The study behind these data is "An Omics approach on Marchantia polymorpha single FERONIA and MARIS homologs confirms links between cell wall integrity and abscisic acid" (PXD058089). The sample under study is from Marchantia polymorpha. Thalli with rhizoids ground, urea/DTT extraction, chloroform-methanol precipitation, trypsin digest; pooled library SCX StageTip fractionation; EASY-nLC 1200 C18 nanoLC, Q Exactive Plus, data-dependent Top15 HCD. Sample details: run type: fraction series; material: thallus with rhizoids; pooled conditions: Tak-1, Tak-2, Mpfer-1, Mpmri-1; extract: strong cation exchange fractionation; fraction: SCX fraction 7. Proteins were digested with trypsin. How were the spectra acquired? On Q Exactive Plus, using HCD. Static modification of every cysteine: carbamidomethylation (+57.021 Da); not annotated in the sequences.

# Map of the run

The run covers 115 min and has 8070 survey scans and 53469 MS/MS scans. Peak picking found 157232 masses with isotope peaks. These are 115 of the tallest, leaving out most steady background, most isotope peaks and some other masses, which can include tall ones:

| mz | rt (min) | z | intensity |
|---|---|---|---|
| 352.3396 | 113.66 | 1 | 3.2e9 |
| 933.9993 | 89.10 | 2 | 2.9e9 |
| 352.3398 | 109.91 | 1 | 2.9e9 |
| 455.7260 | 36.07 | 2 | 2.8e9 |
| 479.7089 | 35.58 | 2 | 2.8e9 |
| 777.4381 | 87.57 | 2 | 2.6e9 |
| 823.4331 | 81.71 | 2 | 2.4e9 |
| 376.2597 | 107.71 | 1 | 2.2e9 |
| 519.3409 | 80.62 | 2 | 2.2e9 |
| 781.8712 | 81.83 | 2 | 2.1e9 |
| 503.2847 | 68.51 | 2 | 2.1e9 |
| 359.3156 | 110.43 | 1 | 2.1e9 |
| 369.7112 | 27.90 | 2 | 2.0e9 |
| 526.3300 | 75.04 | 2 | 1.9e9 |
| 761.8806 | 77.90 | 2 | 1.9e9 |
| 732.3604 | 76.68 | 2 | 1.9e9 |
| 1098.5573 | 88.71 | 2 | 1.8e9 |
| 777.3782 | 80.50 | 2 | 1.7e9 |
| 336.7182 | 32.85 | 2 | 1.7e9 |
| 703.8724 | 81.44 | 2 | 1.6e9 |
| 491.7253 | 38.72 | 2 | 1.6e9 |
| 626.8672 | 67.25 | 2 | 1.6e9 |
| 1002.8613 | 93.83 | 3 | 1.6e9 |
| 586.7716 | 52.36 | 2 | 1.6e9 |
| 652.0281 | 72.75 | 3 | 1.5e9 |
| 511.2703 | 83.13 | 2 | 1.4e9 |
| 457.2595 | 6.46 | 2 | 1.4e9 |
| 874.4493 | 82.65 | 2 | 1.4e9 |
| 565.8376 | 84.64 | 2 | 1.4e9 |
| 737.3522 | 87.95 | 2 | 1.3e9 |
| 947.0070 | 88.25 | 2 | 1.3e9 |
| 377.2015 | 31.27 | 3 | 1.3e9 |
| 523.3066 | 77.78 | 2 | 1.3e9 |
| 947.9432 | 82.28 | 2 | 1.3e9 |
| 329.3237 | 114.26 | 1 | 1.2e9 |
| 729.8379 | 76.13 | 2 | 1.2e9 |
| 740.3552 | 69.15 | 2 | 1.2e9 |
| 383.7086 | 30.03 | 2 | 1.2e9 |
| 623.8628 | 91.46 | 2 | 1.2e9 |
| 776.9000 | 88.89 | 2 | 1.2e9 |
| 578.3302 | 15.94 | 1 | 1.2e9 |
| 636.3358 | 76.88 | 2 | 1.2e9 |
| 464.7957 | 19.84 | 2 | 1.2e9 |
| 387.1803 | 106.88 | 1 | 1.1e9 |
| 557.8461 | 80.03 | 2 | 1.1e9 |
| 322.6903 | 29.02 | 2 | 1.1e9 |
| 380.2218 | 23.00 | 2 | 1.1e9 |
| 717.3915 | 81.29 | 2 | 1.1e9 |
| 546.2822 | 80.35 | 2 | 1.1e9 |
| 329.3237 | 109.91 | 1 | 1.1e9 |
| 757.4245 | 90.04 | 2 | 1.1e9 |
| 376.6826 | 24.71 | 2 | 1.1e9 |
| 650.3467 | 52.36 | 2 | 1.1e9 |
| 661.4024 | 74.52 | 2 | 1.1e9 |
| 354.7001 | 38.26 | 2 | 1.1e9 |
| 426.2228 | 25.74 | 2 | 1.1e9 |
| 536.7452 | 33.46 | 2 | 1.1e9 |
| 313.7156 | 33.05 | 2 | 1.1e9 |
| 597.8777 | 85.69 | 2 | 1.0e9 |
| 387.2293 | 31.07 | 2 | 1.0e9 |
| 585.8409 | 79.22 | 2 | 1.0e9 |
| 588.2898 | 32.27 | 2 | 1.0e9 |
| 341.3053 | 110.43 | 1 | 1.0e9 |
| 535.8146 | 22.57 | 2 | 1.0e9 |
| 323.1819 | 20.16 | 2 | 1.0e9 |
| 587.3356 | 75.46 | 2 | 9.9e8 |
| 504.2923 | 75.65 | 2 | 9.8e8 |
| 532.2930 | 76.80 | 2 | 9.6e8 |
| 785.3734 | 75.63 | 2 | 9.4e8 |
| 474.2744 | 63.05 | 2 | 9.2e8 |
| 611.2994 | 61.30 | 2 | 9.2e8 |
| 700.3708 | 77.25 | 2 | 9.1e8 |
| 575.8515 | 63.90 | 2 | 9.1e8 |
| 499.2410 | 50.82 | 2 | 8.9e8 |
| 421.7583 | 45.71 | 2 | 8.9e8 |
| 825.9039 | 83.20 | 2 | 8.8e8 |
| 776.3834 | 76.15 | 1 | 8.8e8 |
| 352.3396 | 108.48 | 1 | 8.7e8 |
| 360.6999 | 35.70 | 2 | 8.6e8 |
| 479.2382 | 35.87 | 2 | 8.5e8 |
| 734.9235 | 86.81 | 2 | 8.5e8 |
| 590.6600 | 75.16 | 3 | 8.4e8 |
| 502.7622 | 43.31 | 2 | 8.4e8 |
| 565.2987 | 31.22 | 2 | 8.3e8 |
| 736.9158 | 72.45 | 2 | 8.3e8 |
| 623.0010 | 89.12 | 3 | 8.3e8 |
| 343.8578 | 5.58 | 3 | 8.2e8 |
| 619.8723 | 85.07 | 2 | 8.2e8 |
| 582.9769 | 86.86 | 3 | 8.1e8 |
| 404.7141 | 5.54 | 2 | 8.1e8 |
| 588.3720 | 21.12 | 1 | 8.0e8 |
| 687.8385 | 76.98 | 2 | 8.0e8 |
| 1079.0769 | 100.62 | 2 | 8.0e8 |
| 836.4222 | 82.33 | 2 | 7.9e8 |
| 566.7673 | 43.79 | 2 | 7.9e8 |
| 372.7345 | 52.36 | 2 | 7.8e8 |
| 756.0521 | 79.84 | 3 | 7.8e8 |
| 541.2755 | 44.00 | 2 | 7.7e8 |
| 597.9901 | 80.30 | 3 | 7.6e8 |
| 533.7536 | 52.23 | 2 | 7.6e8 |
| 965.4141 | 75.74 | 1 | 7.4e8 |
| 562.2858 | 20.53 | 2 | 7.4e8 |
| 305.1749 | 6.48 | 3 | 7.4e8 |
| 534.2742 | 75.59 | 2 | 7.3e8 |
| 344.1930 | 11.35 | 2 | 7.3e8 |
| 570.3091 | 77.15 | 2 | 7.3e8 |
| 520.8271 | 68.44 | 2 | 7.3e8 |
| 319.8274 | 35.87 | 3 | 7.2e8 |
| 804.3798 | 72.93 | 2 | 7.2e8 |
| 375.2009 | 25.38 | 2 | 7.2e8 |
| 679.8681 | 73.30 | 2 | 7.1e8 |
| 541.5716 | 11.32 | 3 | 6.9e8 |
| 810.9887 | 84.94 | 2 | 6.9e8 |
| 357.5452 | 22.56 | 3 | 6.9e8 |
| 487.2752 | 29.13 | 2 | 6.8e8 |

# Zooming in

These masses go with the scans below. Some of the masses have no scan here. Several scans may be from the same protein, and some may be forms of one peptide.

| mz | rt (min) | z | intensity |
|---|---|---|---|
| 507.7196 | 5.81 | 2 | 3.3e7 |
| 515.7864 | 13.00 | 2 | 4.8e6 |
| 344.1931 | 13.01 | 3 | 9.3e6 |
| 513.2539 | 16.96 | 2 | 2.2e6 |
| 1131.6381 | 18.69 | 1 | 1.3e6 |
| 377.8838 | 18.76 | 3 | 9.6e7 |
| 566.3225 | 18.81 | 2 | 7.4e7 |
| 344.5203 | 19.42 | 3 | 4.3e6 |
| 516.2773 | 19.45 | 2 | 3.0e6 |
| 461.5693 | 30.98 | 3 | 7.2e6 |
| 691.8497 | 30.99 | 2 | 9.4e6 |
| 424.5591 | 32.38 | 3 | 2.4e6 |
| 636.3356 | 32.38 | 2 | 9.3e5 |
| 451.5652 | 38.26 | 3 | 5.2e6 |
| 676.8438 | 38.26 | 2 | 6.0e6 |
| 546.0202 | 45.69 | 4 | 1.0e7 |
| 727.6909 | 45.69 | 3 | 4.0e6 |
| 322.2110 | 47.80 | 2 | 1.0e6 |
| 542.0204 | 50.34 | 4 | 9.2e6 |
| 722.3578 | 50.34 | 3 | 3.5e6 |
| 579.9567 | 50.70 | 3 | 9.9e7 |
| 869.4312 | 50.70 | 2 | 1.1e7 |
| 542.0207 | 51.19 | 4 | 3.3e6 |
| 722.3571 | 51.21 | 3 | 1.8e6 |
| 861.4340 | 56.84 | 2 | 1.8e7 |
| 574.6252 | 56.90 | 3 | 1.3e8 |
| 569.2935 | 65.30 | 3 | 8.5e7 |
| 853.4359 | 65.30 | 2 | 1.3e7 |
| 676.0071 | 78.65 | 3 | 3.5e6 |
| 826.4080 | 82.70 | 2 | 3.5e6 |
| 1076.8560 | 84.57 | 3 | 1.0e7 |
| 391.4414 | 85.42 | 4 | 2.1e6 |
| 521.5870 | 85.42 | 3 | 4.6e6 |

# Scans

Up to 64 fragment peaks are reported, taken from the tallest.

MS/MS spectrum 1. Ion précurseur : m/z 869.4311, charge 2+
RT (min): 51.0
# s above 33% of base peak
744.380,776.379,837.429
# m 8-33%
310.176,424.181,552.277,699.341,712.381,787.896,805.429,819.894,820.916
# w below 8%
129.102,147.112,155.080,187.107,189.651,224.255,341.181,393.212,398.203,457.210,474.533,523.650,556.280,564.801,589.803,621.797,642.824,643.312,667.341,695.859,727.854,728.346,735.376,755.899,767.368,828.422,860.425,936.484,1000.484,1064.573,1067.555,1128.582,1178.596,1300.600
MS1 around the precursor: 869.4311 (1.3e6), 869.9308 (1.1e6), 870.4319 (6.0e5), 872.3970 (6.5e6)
Rank 1: VSPGPGDKPM[Oxidation]ISVM[Oxidation]YK
Probability correct: 99%
Fragment annotation:
| m/z | ion |
|---|---|
| 147.112 | y1 |
| 310.176 | y2 |
| 457.210 | y3 |
| 556.280 | y4 |
| 643.312 | y5 |
| 1000.484 | y8 |
| 1128.582 | y9 |
| 699.341 | y12²⁺ |
| 727.854 | y13²⁺ |
| 776.379 | y14²⁺ |
| 819.894 | y15²⁺ |
| 187.107 | b2 |
| 341.181 | b4 |
| 129.102 | y1-H2O |
| 393.212 | y3-CH4SO |
| 936.484 | y8-CH4SO |
| 1064.573 | y9-CH4SO |
| 667.341 | y12-CH4SO²⁺ |
| 695.859 | y13-CH4SO²⁺ |
| 744.380 | y14-CH4SO²⁺ |
| 767.368 | y14-H2O²⁺ |
| 787.896 | y15-CH4SO²⁺ |
| 837.429 | precursor-CH4SO²⁺ |
| 860.425 | precursor-H2O²⁺ |
| 398.203 | internal PGDK |
| 424.181 | internal PGPGD |
| 552.277 | internal PGPGDK |

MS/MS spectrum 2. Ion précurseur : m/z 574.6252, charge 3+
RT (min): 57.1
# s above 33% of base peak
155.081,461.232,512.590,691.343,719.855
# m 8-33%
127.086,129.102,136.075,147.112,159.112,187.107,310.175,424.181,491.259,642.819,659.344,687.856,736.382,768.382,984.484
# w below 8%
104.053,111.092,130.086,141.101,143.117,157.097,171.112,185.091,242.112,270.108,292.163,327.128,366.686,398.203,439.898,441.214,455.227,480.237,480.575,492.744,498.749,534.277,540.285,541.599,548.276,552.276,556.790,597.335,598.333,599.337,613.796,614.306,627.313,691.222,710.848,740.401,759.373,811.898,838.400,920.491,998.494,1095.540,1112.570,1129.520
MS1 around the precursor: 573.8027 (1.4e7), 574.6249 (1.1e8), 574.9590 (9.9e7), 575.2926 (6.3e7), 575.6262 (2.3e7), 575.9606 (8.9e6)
Relative to scan 1, this peptide measures about 15.99 Da lighter. Recurring here: scan 1's b2, y1 and y2. Shifted by that mass: that scan's y3 to 441.214, y4 to 540.285, y5 to 627.313, y8 to 984.484, y9 to 1112.570.
Rank 1: VSPGPGDKPM[Oxidation]ISVMYK
Probability correct: 99%
Fragment annotation:
| m/z | ion |
|---|---|
| 147.112 | y1 |
| 310.175 | y2 |
| 441.214 | y3 |
| 540.285 | y4 |
| 627.313 | y5 |
| 740.401 | y6 |
| 984.484 | y8 |
| 492.744 | y8²⁺ |
| 1112.570 | y9 |
| 556.790 | y9²⁺ |
| 614.306 | y10²⁺ |
| 642.819 | y11²⁺ |
| 691.343 | y12²⁺ |
| 719.855 | y13²⁺ |
| 480.237 | y13³⁺ |
| 768.382 | y14²⁺ |
| 512.590 | y14³⁺ |
| 811.898 | y15²⁺ |
| 541.599 | y15³⁺ |
| 187.107 | b2 |
| 1095.540 | b11 |
| 548.276 | b11²⁺ |
| 129.102 | y1-H2O |
| 130.086 | y1-NH3 |
| 292.163 | y2-H2O |
| 920.491 | y8-CH4SO |
| 659.344 | y12-CH4SO²⁺ |
| 687.856 | y13-CH4SO²⁺ |
| 710.848 | y13-H2O²⁺ |
| 736.382 | y14-CH4SO²⁺ |
| 759.373 | y14-H2O²⁺ |
| 159.112 | a2 |
| 127.086 | internal PG-CO |
| 155.081 | internal PG |
| 157.097 | internal SP-CO |
| 185.091 | internal SP |
| 242.112 | internal SPG |
| 270.108 | internal PGD |
| 327.128 | internal GPGD |
| 398.203 | internal PGDK |
| 424.181 | internal PGPGD |
| 552.276 | internal PGPGDK |
| 104.053 | imm M |
| 136.075 | imm Y |
| 480.575 | y13³⁺ 13C |

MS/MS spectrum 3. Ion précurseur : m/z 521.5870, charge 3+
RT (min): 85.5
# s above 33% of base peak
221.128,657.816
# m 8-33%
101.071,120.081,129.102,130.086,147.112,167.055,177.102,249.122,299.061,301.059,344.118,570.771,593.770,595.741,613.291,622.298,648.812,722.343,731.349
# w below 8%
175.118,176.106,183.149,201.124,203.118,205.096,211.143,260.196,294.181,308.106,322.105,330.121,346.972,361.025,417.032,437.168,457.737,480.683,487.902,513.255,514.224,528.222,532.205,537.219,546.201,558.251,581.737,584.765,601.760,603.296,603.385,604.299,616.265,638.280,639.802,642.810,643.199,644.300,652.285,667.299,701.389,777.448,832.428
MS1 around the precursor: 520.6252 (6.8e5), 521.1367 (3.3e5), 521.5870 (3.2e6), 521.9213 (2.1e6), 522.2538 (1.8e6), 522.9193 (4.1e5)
Rank 1: TFAAEEVSSMVLIK with a calcium ion in place of two protons (+37.947 Da); the site is not settled
Probability correct: 90%
Fragment annotation:
| m/z | ion |
|---|---|
| 147.112 | y1 |
| 260.196 | y2 |
| 603.385 | y5 |
| 777.448 | y7 |
| 622.298 | y11²⁺ |
| 657.816 | y12²⁺ |
| 731.349 | y13²⁺ |
| 487.902 | y13³⁺ |
| 249.122 | b2 |
| 129.102 | y1-H2O |
| 130.086 | y1-NH3 |
| 613.291 | y11-H2O²⁺ |
| 648.812 | y12-H2O²⁺ |
| 722.343 | y13-H2O²⁺ |
| 221.128 | a2 |
| 120.081 | imm F |

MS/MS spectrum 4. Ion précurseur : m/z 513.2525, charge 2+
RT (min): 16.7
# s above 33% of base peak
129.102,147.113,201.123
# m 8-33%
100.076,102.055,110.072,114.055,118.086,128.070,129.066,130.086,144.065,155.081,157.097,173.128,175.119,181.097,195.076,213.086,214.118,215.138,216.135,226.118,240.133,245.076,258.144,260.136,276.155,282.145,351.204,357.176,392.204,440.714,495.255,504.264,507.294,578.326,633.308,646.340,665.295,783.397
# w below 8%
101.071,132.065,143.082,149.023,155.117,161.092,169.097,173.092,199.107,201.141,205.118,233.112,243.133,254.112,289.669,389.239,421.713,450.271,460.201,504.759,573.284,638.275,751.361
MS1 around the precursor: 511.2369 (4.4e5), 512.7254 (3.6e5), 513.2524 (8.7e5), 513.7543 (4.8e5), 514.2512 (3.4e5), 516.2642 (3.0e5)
Rank 1: no peptide assigned

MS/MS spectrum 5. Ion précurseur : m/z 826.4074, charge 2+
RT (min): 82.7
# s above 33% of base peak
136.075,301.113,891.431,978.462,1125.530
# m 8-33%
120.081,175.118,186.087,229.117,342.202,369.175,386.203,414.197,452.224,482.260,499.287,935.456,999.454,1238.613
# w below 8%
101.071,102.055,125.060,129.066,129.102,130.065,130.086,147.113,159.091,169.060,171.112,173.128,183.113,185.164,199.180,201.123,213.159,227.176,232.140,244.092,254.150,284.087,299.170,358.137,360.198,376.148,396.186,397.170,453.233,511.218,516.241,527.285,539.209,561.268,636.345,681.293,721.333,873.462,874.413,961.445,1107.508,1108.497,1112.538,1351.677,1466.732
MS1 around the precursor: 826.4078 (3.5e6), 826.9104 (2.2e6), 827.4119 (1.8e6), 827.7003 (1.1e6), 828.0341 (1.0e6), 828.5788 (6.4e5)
Rank 1: GQDLIFSPLNDNYR
Probability correct: 99%
Fragment annotation:
| m/z | ion |
|---|---|
| 175.118 | y1 |
| 452.224 | y3 |
| 681.293 | y5 |
| 891.431 | y7 |
| 978.462 | y8 |
| 1125.530 | y9 |
| 1238.613 | y10 |
| 1466.732 | y12 |
| 186.087 | b2 |
| 301.113 | b3 |
| 414.197 | b4 |
| 527.285 | b5 |
| 1108.497 | y9-NH3 |
| 169.060 | b2-NH3 |
| 284.087 | b3-NH3 |
| 396.186 | b4-H2O |
| 397.170 | b4-NH3 |
| 386.203 | a4 |
| 499.287 | a5 |
| 199.180 | internal LI-CO |
| 201.123 | internal DL-CO |
| 227.176 | internal LI |
| 229.117 | internal DL |
| 244.092 | internal QD |
| 342.202 | internal DLI |
| 101.071 | imm Q |
| 120.081 | imm F |
| 136.075 | imm Y |

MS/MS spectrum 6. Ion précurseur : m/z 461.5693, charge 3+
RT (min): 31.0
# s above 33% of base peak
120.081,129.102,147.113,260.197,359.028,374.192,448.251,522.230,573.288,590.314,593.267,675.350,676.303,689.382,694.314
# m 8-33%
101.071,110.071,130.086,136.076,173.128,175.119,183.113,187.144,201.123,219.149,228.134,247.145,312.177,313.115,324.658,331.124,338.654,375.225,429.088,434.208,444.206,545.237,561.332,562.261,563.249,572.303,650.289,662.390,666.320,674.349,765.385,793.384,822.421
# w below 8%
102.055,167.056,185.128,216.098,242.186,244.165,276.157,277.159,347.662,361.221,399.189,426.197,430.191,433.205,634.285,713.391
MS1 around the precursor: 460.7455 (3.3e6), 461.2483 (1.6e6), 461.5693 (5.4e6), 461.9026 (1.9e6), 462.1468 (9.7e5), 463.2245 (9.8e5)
Rank 1: RYSDATVQSDIK
Probability correct: 99%
Fragment annotation:
| m/z | ion |
|---|---|
| 147.113 | y1 |
| 260.197 | y2 |
| 375.225 | y3 |
| 590.314 | y5 |
| 689.382 | y6 |
| 522.230 | b4 |
| 593.267 | b5 |
| 694.314 | b6 |
| 347.662 | b6²⁺ |
| 793.384 | b7 |
| 129.102 | y1-H2O |
| 130.086 | y1-NH3 |
| 242.186 | y2-H2O |
| 572.303 | y5-H2O |
| 573.288 | y5-NH3 |
| 676.303 | b6-H2O |
| 338.654 | b6-H2O²⁺ |
| 666.320 | a6 |
| 765.385 | a7 |
| 173.128 | internal TV-CO |
| 183.113 | internal TV-H2O |
| 201.123 | internal TV |
| 216.098 | internal QS |
| 228.134 | internal VQ |
| 313.115 | internal QSD-H2O |
| 331.124 | internal QSD |
| 430.191 | internal VQSD |
| 444.206 | internal QSDI |
| 101.071 | imm Q |
| 136.076 | imm Y |

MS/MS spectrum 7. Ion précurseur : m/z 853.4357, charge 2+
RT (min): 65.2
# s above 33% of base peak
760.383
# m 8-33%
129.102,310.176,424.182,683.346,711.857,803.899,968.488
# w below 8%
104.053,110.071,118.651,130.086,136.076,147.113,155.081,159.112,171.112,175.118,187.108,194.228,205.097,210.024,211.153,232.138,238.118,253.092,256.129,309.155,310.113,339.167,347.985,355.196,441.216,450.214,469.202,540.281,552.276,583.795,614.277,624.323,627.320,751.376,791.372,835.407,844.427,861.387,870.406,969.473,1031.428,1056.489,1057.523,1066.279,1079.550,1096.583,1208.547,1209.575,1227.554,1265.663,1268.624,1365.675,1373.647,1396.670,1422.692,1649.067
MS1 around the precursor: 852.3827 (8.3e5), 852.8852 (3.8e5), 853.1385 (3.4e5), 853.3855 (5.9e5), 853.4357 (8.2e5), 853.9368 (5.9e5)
Relative to scan 2, this peptide measures about 16.00 Da lighter. Shared peaks include scan 2's b2, y1, y2, y3, y4 and y5. Moved by the same mass, divided by the ion's charge: scan 2's b11 to 1079.550, y8 to 968.488, y9 to 1096.583, y12²⁺ to 683.346, y13²⁺ to 711.857.
Rank 1: VSPGPGDKPMISVMYK
Probability correct: 99%
Fragment annotation:
| m/z | ion |
|---|---|
| 147.113 | y1 |
| 310.176 | y2 |
| 441.216 | y3 |
| 540.281 | y4 |
| 627.320 | y5 |
| 968.488 | y8 |
| 1096.583 | y9 |
| 1268.624 | y11 |
| 1365.675 | y12 |
| 683.346 | y12²⁺ |
| 1422.692 | y13 |
| 711.857 | y13²⁺ |
| 760.383 | y14²⁺ |
| 803.899 | y15²⁺ |
| 187.108 | b2 |
| 1079.550 | b11 |
| 583.795 | b12²⁺ |
| 1265.663 | b13 |
| 1396.670 | b14 |
| 129.102 | y1-H2O |
| 130.086 | y1-NH3 |
| 424.182 | y3-NH3 |
| 751.376 | y14-H2O²⁺ |
| 624.323 | b13-H2O²⁺ |
| 159.112 | a2 |
| 844.427 | precursor-H2O²⁺ |
| 155.081 | internal PG |
| 309.155 | internal PGPG |
| 339.167 | internal SPGP |
| 552.276 | internal PGPGDK |
| 104.053 | imm M |
| 136.076 | imm Y |

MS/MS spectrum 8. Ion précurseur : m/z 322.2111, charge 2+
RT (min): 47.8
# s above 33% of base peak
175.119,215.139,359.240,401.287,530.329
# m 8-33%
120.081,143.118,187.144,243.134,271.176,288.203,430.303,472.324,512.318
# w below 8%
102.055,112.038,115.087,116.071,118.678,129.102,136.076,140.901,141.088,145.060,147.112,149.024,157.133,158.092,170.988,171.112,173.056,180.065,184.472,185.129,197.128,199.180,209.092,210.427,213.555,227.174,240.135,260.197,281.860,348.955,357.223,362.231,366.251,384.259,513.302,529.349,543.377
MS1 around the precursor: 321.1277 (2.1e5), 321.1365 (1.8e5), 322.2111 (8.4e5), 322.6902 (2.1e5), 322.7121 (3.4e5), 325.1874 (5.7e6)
Rank 1: not identified

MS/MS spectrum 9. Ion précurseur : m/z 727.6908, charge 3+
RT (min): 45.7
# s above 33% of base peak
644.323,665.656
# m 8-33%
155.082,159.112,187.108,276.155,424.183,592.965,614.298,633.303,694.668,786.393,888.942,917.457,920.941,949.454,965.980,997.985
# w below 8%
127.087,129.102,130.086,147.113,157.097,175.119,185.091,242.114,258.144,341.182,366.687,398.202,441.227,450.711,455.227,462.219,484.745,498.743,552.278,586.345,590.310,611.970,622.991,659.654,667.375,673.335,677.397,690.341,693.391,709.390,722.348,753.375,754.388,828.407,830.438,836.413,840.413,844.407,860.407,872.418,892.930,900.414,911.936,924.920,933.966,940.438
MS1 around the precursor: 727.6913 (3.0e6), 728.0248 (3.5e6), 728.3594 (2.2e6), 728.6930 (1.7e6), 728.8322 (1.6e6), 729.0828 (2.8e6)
Against scan 1, the neutral mass is about 443.20 Da heavier. Shared peaks include that scan's b2, b4 and y1. Shifted by that mass, divided by the ion's charge: scan 1's y2 to 753.375 (y6 here), y3 to 900.414 (y7 here), y12²⁺ to 920.941 (y16²⁺ here), y13²⁺ to 949.454 (y17²⁺ here), y14²⁺ to 997.985 (y18²⁺ here).
Rank 1: VSPGPGDKPM[Oxidation]ISVM[Oxidation]YKGEEK
Probability correct: 99%
Fragment annotation:
| m/z | ion |
|---|---|
| 147.113 | y1 |
| 276.155 | y2 |
| 462.219 | y4 |
| 590.310 | y5 |
| 753.375 | y6 |
| 900.414 | y7 |
| 450.711 | y7²⁺ |
| 722.348 | y12²⁺ |
| 786.393 | y13²⁺ |
| 872.418 | y15²⁺ |
| 920.941 | y16²⁺ |
| 949.454 | y17²⁺ |
| 633.303 | y17³⁺ |
| 997.985 | y18²⁺ |
| 665.656 | y18³⁺ |
| 694.668 | y19³⁺ |
| 187.108 | b2 |
| 341.182 | b4 |
| 888.942 | b17²⁺ |
| 129.102 | y1-H2O |
| 130.086 | y1-NH3 |
| 258.144 | y2-H2O |
| 836.413 | y7-CH4SO |
| 840.413 | y15-CH4SO²⁺ |
| 911.936 | y16-H2O²⁺ |
| 917.457 | y17-CH4SO²⁺ |
| 965.980 | y18-CH4SO²⁺ |
| 159.112 | a2 |
| 242.114 | internal SPG |
| 398.202 | internal PGDK |
| 424.183 | internal PGPGD |
| 552.278 | internal PGPGDK |

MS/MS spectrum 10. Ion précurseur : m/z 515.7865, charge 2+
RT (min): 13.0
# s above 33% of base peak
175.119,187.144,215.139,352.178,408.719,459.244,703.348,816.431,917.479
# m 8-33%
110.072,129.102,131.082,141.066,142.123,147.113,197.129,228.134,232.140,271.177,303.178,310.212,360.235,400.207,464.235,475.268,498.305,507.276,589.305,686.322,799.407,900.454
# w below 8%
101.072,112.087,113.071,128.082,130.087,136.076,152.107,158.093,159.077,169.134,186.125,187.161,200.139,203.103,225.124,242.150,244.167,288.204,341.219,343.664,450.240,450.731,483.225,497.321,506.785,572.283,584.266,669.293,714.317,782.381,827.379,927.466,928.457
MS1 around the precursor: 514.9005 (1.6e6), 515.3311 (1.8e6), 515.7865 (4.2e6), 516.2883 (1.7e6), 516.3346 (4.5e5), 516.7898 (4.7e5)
Rank 1: ITINNDKGR
Probability correct: 99%
Fragment annotation:
| m/z | ion |
|---|---|
| 175.119 | y1 |
| 232.140 | y2 |
| 360.235 | y3 |
| 589.305 | y5 |
| 703.348 | y6 |
| 352.178 | y6²⁺ |
| 816.431 | y7 |
| 408.719 | y7²⁺ |
| 917.479 | y8 |
| 459.244 | y8²⁺ |
| 215.139 | b2 |
| 158.093 | y1-NH3 |
| 572.283 | y5-NH3 |
| 686.322 | y6-NH3 |
| 343.664 | y6-NH3²⁺ |
| 799.407 | y7-NH3 |
| 400.207 | y7-NH3²⁺ |
| 900.454 | y8-NH3 |
| 450.240 | y8-H2O²⁺ |
| 450.731 | y8-NH3²⁺ |
| 197.129 | b2-H2O |
| 310.212 | b3-H2O |
| 187.144 | a2 |
| 506.785 | precursor-H2O²⁺ |
| 507.276 | precursor-NH3²⁺ |
| 186.125 | internal KG |
| 200.139 | internal IN-CO |
| 228.134 | internal IN |
| 112.087 | imm R-NH3 |

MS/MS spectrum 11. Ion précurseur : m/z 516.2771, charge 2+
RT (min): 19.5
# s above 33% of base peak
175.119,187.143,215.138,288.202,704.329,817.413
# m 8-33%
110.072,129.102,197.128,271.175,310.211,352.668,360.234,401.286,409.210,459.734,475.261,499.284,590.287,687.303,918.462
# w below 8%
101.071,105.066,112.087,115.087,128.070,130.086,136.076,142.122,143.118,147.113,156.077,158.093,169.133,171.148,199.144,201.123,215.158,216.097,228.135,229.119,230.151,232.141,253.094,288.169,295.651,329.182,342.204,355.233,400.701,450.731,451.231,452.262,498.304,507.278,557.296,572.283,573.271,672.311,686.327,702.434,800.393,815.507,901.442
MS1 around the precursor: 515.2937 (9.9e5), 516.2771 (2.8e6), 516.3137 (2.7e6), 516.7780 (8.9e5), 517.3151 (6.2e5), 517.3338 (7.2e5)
Against scan 10, the neutral mass is about 0.98 Da heavier. The peaks in common include scan 10's b2, y1, y2 and y3. Shifted by that mass, divided by the ion's charge: scan 10's y5 to 590.287, y6 to 704.329, y6²⁺ to 352.668, y7 to 817.413, y7²⁺ to 409.210.
Rank 1: ITINN[Deamidated]DKGR
Probability correct: 99%
Fragment annotation:
| m/z | ion |
|---|---|
| 175.119 | y1 |
| 232.141 | y2 |
| 360.234 | y3 |
| 475.261 | y4 |
| 590.287 | y5 |
| 295.651 | y5²⁺ |
| 704.329 | y6 |
| 352.668 | y6²⁺ |
| 817.413 | y7 |
| 409.210 | y7²⁺ |
| 918.462 | y8 |
| 459.734 | y8²⁺ |
| 215.138 | b2 |
| 557.296 | b5 |
| 672.311 | b6 |
| 158.093 | y1-NH3 |
| 687.303 | y6-NH3 |
| 800.393 | y7-NH3 |
| 400.701 | y7-NH3²⁺ |
| 901.442 | y8-NH3 |
| 450.731 | y8-H2O²⁺ |
| 197.128 | b2-H2O |
| 310.211 | b3-H2O |
| 187.143 | a2 |
| 228.135 | internal IN |
| 329.182 | internal TIN |
| 112.087 | imm R-NH3 |
| 451.231 | y8-H2O²⁺ 13C |

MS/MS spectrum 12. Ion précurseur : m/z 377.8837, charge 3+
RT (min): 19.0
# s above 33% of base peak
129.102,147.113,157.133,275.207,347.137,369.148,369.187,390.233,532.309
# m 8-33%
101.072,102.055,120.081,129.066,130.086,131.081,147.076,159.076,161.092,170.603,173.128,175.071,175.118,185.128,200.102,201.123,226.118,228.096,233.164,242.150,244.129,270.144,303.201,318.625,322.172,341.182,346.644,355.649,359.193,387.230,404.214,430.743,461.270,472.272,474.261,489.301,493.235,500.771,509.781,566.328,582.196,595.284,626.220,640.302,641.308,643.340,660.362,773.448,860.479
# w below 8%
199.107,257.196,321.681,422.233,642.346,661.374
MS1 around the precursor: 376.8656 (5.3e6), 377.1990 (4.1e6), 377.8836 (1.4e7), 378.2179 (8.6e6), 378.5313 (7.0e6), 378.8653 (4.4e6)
Rank 1: IASSLQAADKK
Probability correct: 99%
Fragment annotation:
| m/z | ion |
|---|---|
| 147.113 | y1 |
| 275.207 | y2 |
| 390.233 | y3 |
| 461.270 | y4 |
| 532.309 | y5 |
| 660.362 | y6 |
| 773.448 | y7 |
| 387.230 | y7²⁺ |
| 860.479 | y8 |
| 430.743 | y8²⁺ |
| 474.261 | y9²⁺ |
| 509.781 | y10²⁺ |
| 185.128 | b2 |
| 359.193 | b4 |
| 472.272 | b5 |
| 129.102 | y1-H2O |
| 130.086 | y1-NH3 |
| 257.196 | y2-H2O |
| 642.346 | y6-H2O |
| 643.340 | y6-NH3 |
| 321.681 | y6-H2O²⁺ |
| 322.172 | y6-NH3²⁺ |
| 422.233 | y8-NH3²⁺ |
| 500.771 | y10-H2O²⁺ |
| 341.182 | b4-H2O |
| 157.133 | a2 |
| 131.081 | internal AS-CO |
| 147.076 | internal SS-CO |
| 159.076 | internal AS |
| 173.128 | internal SL-CO |
| 175.071 | internal SS |
| 200.102 | internal QA |
| 201.123 | internal SL |
| 242.150 | internal LQ |
| 244.129 | internal DK |
| 101.072 | imm Q |

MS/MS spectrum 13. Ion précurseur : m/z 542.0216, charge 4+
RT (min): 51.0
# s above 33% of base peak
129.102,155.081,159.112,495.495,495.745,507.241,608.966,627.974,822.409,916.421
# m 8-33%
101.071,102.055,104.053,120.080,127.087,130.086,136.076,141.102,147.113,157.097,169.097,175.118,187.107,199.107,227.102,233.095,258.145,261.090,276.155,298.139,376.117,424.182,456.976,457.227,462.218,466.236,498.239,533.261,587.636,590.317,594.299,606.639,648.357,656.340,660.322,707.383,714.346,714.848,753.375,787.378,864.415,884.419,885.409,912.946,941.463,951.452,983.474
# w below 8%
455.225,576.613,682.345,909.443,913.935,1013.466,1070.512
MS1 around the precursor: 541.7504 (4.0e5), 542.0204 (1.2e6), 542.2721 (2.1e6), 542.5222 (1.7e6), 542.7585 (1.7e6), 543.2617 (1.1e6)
Relative to scan 9, this peptide measures about 15.99 Da lighter. The peaks in common include that scan's b2, y1, y2, y4, y5 and y6. Moved by the same mass, divided by the ion's charge: that scan's y7 to 884.419, y12²⁺ to 714.346, y15²⁺ to 864.415, y16²⁺ to 912.946, y17²⁺ to 941.463.
Rank 1: VSPGPGDKPM[Oxidation]ISVMYKGEEK
Probability correct: 99%
Fragment annotation:
| m/z | ion |
|---|---|
| 147.113 | y1 |
| 276.155 | y2 |
| 462.218 | y4 |
| 590.317 | y5 |
| 753.375 | y6 |
| 884.419 | y7 |
| 983.474 | y8 |
| 1070.512 | y9 |
| 714.346 | y12²⁺ |
| 864.415 | y15²⁺ |
| 576.613 | y15³⁺ |
| 912.946 | y16²⁺ |
| 608.966 | y16³⁺ |
| 941.463 | y17²⁺ |
| 627.974 | y17³⁺ |
| 660.322 | y18³⁺ |
| 495.495 | y18⁴⁺ |
| 187.107 | b2 |
| 587.636 | b17³⁺ |
| 129.102 | y1-H2O |
| 130.086 | y1-NH3 |
| 258.145 | y2-H2O |
| 682.345 | y12-CH4SO²⁺ |
| 169.097 | b2-H2O |
| 159.112 | a2 |
| 424.182 | internal PGPGD |
| 102.055 | imm E |
| 104.053 | imm M |
| 136.076 | imm Y |
| 495.745 | y18⁴⁺ 13C |
| 714.848 | y12²⁺ 13C |

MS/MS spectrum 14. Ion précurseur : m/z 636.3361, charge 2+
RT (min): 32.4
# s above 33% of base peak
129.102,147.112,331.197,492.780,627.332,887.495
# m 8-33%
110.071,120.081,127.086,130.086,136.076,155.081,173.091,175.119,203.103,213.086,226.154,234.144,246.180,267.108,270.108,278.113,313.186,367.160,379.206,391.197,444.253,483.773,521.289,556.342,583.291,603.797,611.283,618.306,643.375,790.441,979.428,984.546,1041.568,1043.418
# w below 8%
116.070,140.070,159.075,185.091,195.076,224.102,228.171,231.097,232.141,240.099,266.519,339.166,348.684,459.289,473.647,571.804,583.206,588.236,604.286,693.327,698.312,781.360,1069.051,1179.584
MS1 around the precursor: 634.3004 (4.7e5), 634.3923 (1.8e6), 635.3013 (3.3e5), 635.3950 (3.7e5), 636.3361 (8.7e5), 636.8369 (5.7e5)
Rank 1: ETGPPFSPKPSK
Probability correct: 99%
Fragment annotation:
| m/z | ion |
|---|---|
| 147.112 | y1 |
| 234.144 | y2 |
| 331.197 | y3 |
| 459.289 | y4 |
| 556.342 | y5 |
| 643.375 | y6 |
| 790.441 | y7 |
| 887.495 | y8 |
| 444.253 | y8²⁺ |
| 984.546 | y9 |
| 492.780 | y9²⁺ |
| 1041.568 | y10 |
| 521.289 | y10²⁺ |
| 571.804 | y11²⁺ |
| 231.097 | b2 |
| 129.102 | y1-H2O |
| 130.086 | y1-NH3 |
| 313.186 | y3-H2O |
| 483.773 | y9-H2O²⁺ |
| 213.086 | b2-H2O |
| 270.108 | b3-H2O |
| 367.160 | b4-H2O |
| 611.283 | b6-H2O |
| 698.312 | b7-H2O |
| 203.103 | a2 |
| 627.332 | precursor-H2O²⁺ |
| 127.086 | internal GP-CO |
| 155.081 | internal GP |
| 159.075 | internal TG |
| 185.091 | internal SP |
| 226.154 | internal PK |
| 120.081 | imm F |

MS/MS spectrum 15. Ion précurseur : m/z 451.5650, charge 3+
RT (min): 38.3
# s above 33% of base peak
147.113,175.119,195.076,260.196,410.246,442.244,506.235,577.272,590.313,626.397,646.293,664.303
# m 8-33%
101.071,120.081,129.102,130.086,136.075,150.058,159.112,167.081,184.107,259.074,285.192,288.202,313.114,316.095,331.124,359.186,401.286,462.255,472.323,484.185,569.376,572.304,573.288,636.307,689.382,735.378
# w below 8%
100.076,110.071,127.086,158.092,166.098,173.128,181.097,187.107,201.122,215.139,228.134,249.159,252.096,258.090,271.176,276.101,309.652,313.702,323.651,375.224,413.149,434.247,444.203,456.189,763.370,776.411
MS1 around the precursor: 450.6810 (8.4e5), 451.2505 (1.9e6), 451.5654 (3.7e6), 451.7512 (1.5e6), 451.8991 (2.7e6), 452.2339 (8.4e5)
Rank 1: RFSDASVQSDIK
Probability correct: 99%
Fragment annotation:
| m/z | ion |
|---|---|
| 147.113 | y1 |
| 260.196 | y2 |
| 375.224 | y3 |
| 462.255 | y4 |
| 590.313 | y5 |
| 689.382 | y6 |
| 776.411 | y7 |
| 506.235 | b4 |
| 577.272 | b5 |
| 664.303 | b6 |
| 763.370 | b7 |
| 129.102 | y1-H2O |
| 130.086 | y1-NH3 |
| 572.304 | y5-H2O |
| 573.288 | y5-NH3 |
| 646.293 | b6-H2O |
| 323.651 | b6-H2O²⁺ |
| 636.307 | a6 |
| 735.378 | a7 |
| 313.114 | internal QSD-H2O |
| 331.124 | internal QSD |
| 101.071 | imm Q |
| 120.081 | imm F |
Further peaks fit a co-eluting peptide: QM[Oxidation]GPALLR [z=2] - y1 175.119, b2 276.101, y2 288.202, y3 401.286, y4 472.323, y5 569.376, y6 626.397

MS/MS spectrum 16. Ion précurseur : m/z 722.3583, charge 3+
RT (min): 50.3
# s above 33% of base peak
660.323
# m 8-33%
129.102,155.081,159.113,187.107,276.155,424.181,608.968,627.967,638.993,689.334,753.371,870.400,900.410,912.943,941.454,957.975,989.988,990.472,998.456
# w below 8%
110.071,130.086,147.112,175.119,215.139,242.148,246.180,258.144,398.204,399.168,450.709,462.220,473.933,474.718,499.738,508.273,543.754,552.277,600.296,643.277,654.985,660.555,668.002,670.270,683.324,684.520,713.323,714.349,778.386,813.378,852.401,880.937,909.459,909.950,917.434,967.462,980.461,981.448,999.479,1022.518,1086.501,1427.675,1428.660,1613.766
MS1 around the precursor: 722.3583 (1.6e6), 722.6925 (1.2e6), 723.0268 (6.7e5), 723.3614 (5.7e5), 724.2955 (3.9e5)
Same neutral mass as scan 13, in a different charge state. A modification may sit on another residue here, which would move the fragments between the two sites. The peaks in common include scan 13's y2, y4, y6, y12²⁺, y16²⁺, y17²⁺, y17³⁺ and y18³⁺.
Rank 1: VSPGPGDKPMISVM[Oxidation]YKGEEK
Probability correct: 99%
Fragment annotation:
| m/z | ion |
|---|---|
| 147.112 | y1 |
| 276.155 | y2 |
| 462.220 | y4 |
| 753.371 | y6 |
| 900.410 | y7 |
| 450.709 | y7²⁺ |
| 999.479 | y8 |
| 1086.501 | y9 |
| 543.754 | y9²⁺ |
| 600.296 | y10²⁺ |
| 1427.675 | y12 |
| 714.349 | y12²⁺ |
| 778.386 | y13²⁺ |
| 912.943 | y16²⁺ |
| 941.454 | y17²⁺ |
| 627.967 | y17³⁺ |
| 989.988 | y18²⁺ |
| 660.323 | y18³⁺ |
| 689.334 | y19³⁺ |
| 187.107 | b2 |
| 880.937 | b17²⁺ |
| 129.102 | y1-H2O |
| 130.086 | y1-NH3 |
| 258.144 | y2-H2O |
| 1022.518 | y9-CH4SO |
| 909.459 | y17-CH4SO²⁺ |
| 957.975 | y18-CH4SO²⁺ |
| 159.113 | a2 |
| 398.204 | internal PGDK |
| 424.181 | internal PGPGD |
| 552.277 | internal PGPGDK |

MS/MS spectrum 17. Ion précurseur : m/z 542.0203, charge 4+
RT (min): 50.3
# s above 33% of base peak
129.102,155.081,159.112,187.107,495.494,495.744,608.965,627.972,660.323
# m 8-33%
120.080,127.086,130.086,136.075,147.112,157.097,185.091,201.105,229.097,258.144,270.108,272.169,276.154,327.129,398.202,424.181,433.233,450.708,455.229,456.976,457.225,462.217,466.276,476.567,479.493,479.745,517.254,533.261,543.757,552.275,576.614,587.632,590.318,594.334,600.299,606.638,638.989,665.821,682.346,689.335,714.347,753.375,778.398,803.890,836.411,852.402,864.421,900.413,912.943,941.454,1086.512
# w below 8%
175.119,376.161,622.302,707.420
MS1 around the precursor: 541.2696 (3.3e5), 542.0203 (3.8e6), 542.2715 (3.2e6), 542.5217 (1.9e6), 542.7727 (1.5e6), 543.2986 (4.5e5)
Same neutral mass as scan 16, at another charge and at about the same time. Shared peaks include that scan's y10²⁺, y12²⁺, y13²⁺, y16²⁺, y17²⁺, y17³⁺, y18³⁺ and y19³⁺.
Rank 1: VSPGPGDKPMISVM[Oxidation]YKGEEK
Probability correct: 99%
Fragment annotation:
| m/z | ion |
|---|---|
| 147.112 | y1 |
| 276.154 | y2 |
| 462.217 | y4 |
| 590.318 | y5 |
| 753.375 | y6 |
| 900.413 | y7 |
| 450.708 | y7²⁺ |
| 1086.512 | y9 |
| 543.757 | y9²⁺ |
| 600.299 | y10²⁺ |
| 665.821 | y11²⁺ |
| 714.347 | y12²⁺ |
| 476.567 | y12³⁺ |
| 778.398 | y13²⁺ |
| 864.421 | y15²⁺ |
| 576.614 | y15³⁺ |
| 912.943 | y16²⁺ |
| 608.965 | y16³⁺ |
| 941.454 | y17²⁺ |
| 627.972 | y17³⁺ |
| 660.323 | y18³⁺ |
| 495.494 | y18⁴⁺ |
| 689.335 | y19³⁺ |
| 517.254 | y19⁴⁺ |
| 187.107 | b2 |
| 587.632 | b17³⁺ |
| 129.102 | y1-H2O |
| 130.086 | y1-NH3 |
| 258.144 | y2-H2O |
| 836.411 | y7-CH4SO |
| 682.346 | y12-CH4SO²⁺ |
| 159.112 | a2 |
| 127.086 | internal PG-CO |
| 155.081 | internal PG |
| 157.097 | internal SP-CO |
| 185.091 | internal SP |
| 270.108 | internal PGD |
| 327.129 | internal GPGD |
| 398.202 | internal PGDK |
| 424.181 | internal PGPGD |
| 552.275 | internal PGPGDK |
| 136.075 | imm Y |
| 495.744 | y18⁴⁺ 13C |

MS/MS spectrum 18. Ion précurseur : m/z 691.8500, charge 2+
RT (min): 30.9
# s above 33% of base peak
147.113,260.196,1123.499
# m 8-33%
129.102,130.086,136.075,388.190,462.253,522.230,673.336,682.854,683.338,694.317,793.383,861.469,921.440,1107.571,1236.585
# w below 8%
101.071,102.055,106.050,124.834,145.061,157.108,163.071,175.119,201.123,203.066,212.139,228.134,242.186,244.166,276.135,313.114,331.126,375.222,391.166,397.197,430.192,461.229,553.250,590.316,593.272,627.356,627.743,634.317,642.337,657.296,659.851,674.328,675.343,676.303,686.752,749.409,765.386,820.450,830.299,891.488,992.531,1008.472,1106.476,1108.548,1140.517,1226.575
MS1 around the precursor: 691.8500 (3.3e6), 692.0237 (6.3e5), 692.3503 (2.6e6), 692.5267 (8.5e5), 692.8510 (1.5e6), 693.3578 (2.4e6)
Same neutral mass as scan 6, at another charge and at about the same time. Shared peaks include scan 6's b4, b5, b6, b7, y1, y2, y3 and y5.
Rank 1: RYSDATVQSDIK
Probability correct: 99%
Fragment annotation:
| m/z | ion |
|---|---|
| 147.113 | y1 |
| 260.196 | y2 |
| 375.222 | y3 |
| 462.253 | y4 |
| 590.316 | y5 |
| 861.469 | y8 |
| 1226.575 | y11 |
| 522.230 | b4 |
| 593.272 | b5 |
| 694.317 | b6 |
| 793.383 | b7 |
| 397.197 | b7²⁺ |
| 921.440 | b8 |
| 461.229 | b8²⁺ |
| 1008.472 | b9 |
| 1123.499 | b10 |
| 1236.585 | b11 |
| 129.102 | y1-H2O |
| 130.086 | y1-NH3 |
| 242.186 | y2-H2O |
| 676.303 | b6-H2O |
| 388.190 | b7-H2O²⁺ |
| 1106.476 | b10-NH3 |
| 553.250 | b10-H2O²⁺ |
| 765.386 | a7 |
| 683.338 | precursor-NH3²⁺ |
| 201.123 | internal TV |
| 203.066 | internal SD |
| 228.134 | internal VQ |
| 313.114 | internal QSD-H2O |
| 331.126 | internal QSD |
| 430.192 | internal VQSD |
| 101.071 | imm Q |
| 136.075 | imm Y |

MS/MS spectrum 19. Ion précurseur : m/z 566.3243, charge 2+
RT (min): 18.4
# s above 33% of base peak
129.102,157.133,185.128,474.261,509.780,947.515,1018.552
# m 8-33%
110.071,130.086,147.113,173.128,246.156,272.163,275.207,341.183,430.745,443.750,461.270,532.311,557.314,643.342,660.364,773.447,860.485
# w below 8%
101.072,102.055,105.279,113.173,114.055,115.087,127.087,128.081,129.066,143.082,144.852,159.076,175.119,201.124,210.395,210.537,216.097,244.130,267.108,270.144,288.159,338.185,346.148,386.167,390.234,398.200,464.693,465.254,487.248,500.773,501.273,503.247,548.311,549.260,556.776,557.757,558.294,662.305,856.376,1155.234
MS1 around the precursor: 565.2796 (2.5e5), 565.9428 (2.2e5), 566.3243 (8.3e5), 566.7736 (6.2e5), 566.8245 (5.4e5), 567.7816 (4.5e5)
Same neutral mass as scan 12, in a different charge state. Recurring here: scan 12's y4, y5, y6, y7, y8, y8²⁺, y9²⁺ and y10²⁺.
Rank 1: IASSLQAADKK
Probability correct: 99%
Fragment annotation:
| m/z | ion |
|---|---|
| 147.113 | y1 |
| 275.207 | y2 |
| 390.234 | y3 |
| 461.270 | y4 |
| 532.311 | y5 |
| 660.364 | y6 |
| 773.447 | y7 |
| 860.485 | y8 |
| 430.745 | y8²⁺ |
| 947.515 | y9 |
| 474.261 | y9²⁺ |
| 1018.552 | y10 |
| 509.780 | y10²⁺ |
| 185.128 | b2 |
| 272.163 | b3 |
| 129.102 | y1-H2O |
| 130.086 | y1-NH3 |
| 643.342 | y6-NH3 |
| 465.254 | y9-H2O²⁺ |
| 500.773 | y10-H2O²⁺ |
| 341.183 | b4-H2O |
| 157.133 | a2 |
| 557.314 | precursor-H2O²⁺ |
| 115.087 | internal AA-CO |
| 143.082 | internal AA |
| 159.076 | internal AS |
| 173.128 | internal SL-CO |
| 201.124 | internal SL |
| 244.130 | internal DK |
| 386.167 | internal QAAD |
| 101.072 | imm Q |
| 501.273 | y10-H2O²⁺ 13C |

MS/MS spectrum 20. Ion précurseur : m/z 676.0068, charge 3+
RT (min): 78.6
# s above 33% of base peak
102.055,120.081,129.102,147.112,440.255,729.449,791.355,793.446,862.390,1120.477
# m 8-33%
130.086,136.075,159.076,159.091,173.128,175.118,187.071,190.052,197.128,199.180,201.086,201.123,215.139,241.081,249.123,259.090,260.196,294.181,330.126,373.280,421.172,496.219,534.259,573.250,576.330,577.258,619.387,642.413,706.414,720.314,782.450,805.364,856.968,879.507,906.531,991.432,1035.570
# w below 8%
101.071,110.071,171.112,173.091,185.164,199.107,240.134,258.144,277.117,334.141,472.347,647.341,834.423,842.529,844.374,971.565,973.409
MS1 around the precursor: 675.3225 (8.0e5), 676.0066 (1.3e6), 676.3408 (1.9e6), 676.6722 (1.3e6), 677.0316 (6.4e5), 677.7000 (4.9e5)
Rank 1: GEEKEFAAEEISSM[Oxidation]VLIK
Probability correct: 99%
Fragment annotation:
| m/z | ion |
|---|---|
| 147.112 | y1 |
| 260.196 | y2 |
| 373.280 | y3 |
| 472.347 | y4 |
| 619.387 | y5 |
| 706.414 | y6 |
| 793.446 | y7 |
| 906.531 | y8 |
| 1035.570 | y9 |
| 187.071 | b2 |
| 573.250 | b5 |
| 720.314 | b6 |
| 791.355 | b7 |
| 862.390 | b8 |
| 991.432 | b9 |
| 496.219 | b9²⁺ |
| 1120.477 | b10 |
| 129.102 | y1-H2O |
| 130.086 | y1-NH3 |
| 642.413 | y6-CH4SO |
| 729.449 | y7-CH4SO |
| 842.529 | y8-CH4SO |
| 844.374 | b8-H2O |
| 159.076 | a2 |
| 173.091 | internal AE-CO |
| 173.128 | internal IS-CO |
| 201.086 | internal AE |
| 201.123 | internal IS |
| 240.134 | internal EK-H2O |
| 241.081 | internal EE-H2O |
| 249.123 | internal EF-CO |
| 258.144 | internal EK |
| 259.090 | internal EE |
| 277.117 | internal EF |
| 330.126 | internal AEE |
| 334.141 | internal SM[Oxidation]V |
| 421.172 | internal SSM[Oxidation]V |
| 102.055 | imm E |
| 120.081 | imm F |

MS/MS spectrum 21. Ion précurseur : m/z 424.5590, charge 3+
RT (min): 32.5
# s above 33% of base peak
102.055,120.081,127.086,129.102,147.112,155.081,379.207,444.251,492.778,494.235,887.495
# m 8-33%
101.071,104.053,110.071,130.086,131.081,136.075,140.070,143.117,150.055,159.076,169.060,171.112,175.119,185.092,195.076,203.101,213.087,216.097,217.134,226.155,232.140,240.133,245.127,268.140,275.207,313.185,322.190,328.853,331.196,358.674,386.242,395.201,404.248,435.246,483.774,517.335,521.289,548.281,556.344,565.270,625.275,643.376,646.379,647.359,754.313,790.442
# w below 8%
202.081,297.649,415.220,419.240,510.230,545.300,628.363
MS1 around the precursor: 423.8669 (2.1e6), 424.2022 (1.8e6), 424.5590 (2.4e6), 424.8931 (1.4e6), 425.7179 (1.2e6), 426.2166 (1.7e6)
Same neutral mass as scan 14, in a different charge state and at about the same time. Shared peaks include that scan's y3, y5, y6, y7, y8, y8²⁺, y9²⁺ and y10²⁺.
Rank 1: ETGPPFSPKPSK
Probability correct: 99%
Fragment annotation:
| m/z | ion |
|---|---|
| 147.112 | y1 |
| 331.196 | y3 |
| 556.344 | y5 |
| 643.376 | y6 |
| 322.190 | y6²⁺ |
| 790.442 | y7 |
| 887.495 | y8 |
| 444.251 | y8²⁺ |
| 492.778 | y9²⁺ |
| 328.853 | y9³⁺ |
| 521.289 | y10²⁺ |
| 129.102 | y1-H2O |
| 130.086 | y1-NH3 |
| 313.185 | y3-H2O |
| 435.246 | y8-H2O²⁺ |
| 483.774 | y9-H2O²⁺ |
| 213.087 | b2-H2O |
| 102.055 | a1 |
| 203.101 | a2 |
| 120.081 | imm F |

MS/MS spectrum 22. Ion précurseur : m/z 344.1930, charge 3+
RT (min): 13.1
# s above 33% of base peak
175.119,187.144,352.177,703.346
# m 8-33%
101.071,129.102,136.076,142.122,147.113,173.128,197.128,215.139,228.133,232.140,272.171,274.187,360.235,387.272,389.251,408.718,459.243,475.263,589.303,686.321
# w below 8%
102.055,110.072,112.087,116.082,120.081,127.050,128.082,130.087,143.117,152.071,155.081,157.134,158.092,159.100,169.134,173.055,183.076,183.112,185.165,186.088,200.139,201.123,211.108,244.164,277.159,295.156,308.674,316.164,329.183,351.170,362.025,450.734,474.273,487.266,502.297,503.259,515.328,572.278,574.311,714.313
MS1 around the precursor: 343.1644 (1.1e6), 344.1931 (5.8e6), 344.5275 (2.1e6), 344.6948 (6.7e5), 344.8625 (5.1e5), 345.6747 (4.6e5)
The same neutral mass as scan 10, in a different charge state and at about the same time. Shared peaks include that scan's y1, y2, y3, y5, y6, y6²⁺, y7²⁺ and y8²⁺.
Rank 1: ITINNDKGR
Probability correct: 99%
Fragment annotation:
| m/z | ion |
|---|---|
| 175.119 | y1 |
| 232.140 | y2 |
| 360.235 | y3 |
| 475.263 | y4 |
| 589.303 | y5 |
| 295.156 | y5²⁺ |
| 703.346 | y6 |
| 352.177 | y6²⁺ |
| 408.718 | y7²⁺ |
| 459.243 | y8²⁺ |
| 215.139 | b2 |
| 158.092 | y1-NH3 |
| 572.278 | y5-NH3 |
| 686.321 | y6-NH3 |
| 450.734 | y8-NH3²⁺ |
| 197.128 | b2-H2O |
| 187.144 | a2 |
| 200.139 | internal IN-CO |
| 228.133 | internal IN |
| 329.183 | internal TIN |
| 112.087 | imm R-NH3 |

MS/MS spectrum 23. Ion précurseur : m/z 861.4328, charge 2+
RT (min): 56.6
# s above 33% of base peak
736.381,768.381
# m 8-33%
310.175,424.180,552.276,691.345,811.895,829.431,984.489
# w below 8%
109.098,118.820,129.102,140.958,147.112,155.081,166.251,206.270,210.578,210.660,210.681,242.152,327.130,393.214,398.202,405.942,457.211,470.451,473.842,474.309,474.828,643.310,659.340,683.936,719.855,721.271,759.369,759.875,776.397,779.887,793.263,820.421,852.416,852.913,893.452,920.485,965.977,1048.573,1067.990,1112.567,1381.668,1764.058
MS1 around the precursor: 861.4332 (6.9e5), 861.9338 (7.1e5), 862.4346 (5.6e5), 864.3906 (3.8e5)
The same neutral mass as scan 2, in a different charge state. A modification may sit on another residue here, which would move the fragments between the two sites. Shared peaks include scan 2's y1, y2, y8, y12²⁺, y13²⁺, y14²⁺ and y15²⁺.
Rank 1: VSPGPGDKPMISVM[Oxidation]YK
Probability correct: 99%
Fragment annotation:
| m/z | ion |
|---|---|
| 147.112 | y1 |
| 310.175 | y2 |
| 457.211 | y3 |
| 643.310 | y5 |
| 984.489 | y8 |
| 691.345 | y12²⁺ |
| 719.855 | y13²⁺ |
| 768.381 | y14²⁺ |
| 811.895 | y15²⁺ |
| 129.102 | y1-H2O |
| 393.214 | y3-CH4SO |
| 920.485 | y8-CH4SO |
| 736.381 | y14-CH4SO²⁺ |
| 759.369 | y14-H2O²⁺ |
| 759.875 | y14-NH3²⁺ |
| 829.431 | precursor-CH4SO²⁺ |
| 852.913 | precursor-NH3²⁺ |
| 155.081 | internal PG |
| 327.130 | internal GPGD |
| 398.202 | internal PGDK |
| 424.180 | internal PGPGD |
| 552.276 | internal PGPGDK |

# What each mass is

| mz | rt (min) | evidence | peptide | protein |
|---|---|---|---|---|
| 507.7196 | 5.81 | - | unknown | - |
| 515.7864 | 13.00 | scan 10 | ITINNDKGR | a variant or close relative of Uncharacterized protein (A0A176VKF2) |
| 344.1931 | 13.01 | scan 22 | ITINNDKGR | a variant or close relative of Uncharacterized protein (A0A176VKF2) |
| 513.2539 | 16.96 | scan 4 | unknown | - |
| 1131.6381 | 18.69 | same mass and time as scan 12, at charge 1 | IASSLQAADKK | a variant or close relative of Uncharacterized protein (A0A176VKF2) |
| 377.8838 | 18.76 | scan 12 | IASSLQAADKK | a variant or close relative of Uncharacterized protein (A0A176VKF2) |
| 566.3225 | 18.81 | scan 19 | IASSLQAADKK | a variant or close relative of Uncharacterized protein (A0A176VKF2) |
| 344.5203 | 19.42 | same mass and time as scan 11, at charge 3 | ITINN[Deamidated]DKGR | a variant or close relative of Uncharacterized protein (A0A176VKF2) |
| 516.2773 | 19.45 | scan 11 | ITINN[Deamidated]DKGR | a variant or close relative of Uncharacterized protein (A0A176VKF2) |
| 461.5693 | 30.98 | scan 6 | RYSDATVQSDIK | a variant or close relative of Uncharacterized protein (A0A176VKF2) |
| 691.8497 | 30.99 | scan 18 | RYSDATVQSDIK | a variant or close relative of Uncharacterized protein (A0A176VKF2) |
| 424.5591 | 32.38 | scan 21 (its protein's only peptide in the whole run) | ETGPPFSPKPSK | Saposin B-type domain-containing protein (A0A176VJN4) (rests on one peptide) |
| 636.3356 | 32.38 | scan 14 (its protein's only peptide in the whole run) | ETGPPFSPKPSK | Saposin B-type domain-containing protein (A0A176VJN4) (rests on one peptide) |
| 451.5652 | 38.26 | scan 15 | RFSDASVQSDIK | Uncharacterized protein (A0A176VKF2) |
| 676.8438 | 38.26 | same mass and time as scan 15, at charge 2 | RFSDASVQSDIK | Uncharacterized protein (A0A176VKF2) |
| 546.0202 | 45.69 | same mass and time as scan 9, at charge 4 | VSPGPGDKPM[Oxidation]ISVM[Oxidation]YKGEEK | Uncharacterized protein (A0A176VKF2) |
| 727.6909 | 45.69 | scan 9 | VSPGPGDKPM[Oxidation]ISVM[Oxidation]YKGEEK | Uncharacterized protein (A0A176VKF2) |
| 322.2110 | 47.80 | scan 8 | unknown | - |
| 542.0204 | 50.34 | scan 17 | VSPGPGDKPMISVM[Oxidation]YKGEEK | Uncharacterized protein (A0A176VKF2) |
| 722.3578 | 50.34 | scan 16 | VSPGPGDKPMISVM[Oxidation]YKGEEK | Uncharacterized protein (A0A176VKF2) |
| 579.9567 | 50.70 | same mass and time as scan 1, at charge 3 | VSPGPGDKPM[Oxidation]ISVM[Oxidation]YK | Uncharacterized protein (A0A176VKF2) |
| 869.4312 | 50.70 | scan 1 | VSPGPGDKPM[Oxidation]ISVM[Oxidation]YK | Uncharacterized protein (A0A176VKF2) |
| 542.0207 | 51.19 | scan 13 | VSPGPGDKPM[Oxidation]ISVMYKGEEK | Uncharacterized protein (A0A176VKF2) |
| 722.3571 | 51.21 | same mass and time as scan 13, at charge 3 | VSPGPGDKPM[Oxidation]ISVMYKGEEK | Uncharacterized protein (A0A176VKF2) |
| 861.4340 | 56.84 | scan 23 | VSPGPGDKPMISVM[Oxidation]YK | Uncharacterized protein (A0A176VKF2) |
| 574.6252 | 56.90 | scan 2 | VSPGPGDKPM[Oxidation]ISVMYK | Uncharacterized protein (A0A176VKF2) |
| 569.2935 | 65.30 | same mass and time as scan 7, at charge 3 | VSPGPGDKPMISVMYK | Uncharacterized protein (A0A176VKF2) |
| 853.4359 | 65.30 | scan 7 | VSPGPGDKPMISVMYK | Uncharacterized protein (A0A176VKF2) |
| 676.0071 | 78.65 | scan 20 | GEEKEFAAEEISSM[Oxidation]VLIK | a variant or close relative of Uncharacterized protein (A0A176VKF2) |
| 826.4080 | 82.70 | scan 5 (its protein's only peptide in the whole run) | GQDLIFSPLNDNYR | Cytochrome P450 (A0A176WAX6) (rests on one peptide) |
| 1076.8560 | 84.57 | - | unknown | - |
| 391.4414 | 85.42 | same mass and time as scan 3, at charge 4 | TFAAEEVSSMVLIK with a calcium ion in place of two protons (+37.947 Da); the site is not settled | Uncharacterized protein (A0A176VKF2) |
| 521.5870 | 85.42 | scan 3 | TFAAEEVSSMVLIK with a calcium ion in place of two protons (+37.947 Da) (unlocalised) | Uncharacterized protein (A0A176VKF2) |

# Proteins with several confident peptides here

- Scans 1, 2, 3, 6, 7, 9, 10, 11, 12, 13, 15, 16, 17, 18, 19, 20, 22 and 23: 8 peptides of Uncharacterized protein (AXG93_3506s1130, A0A176VKF2) or of its close relatives.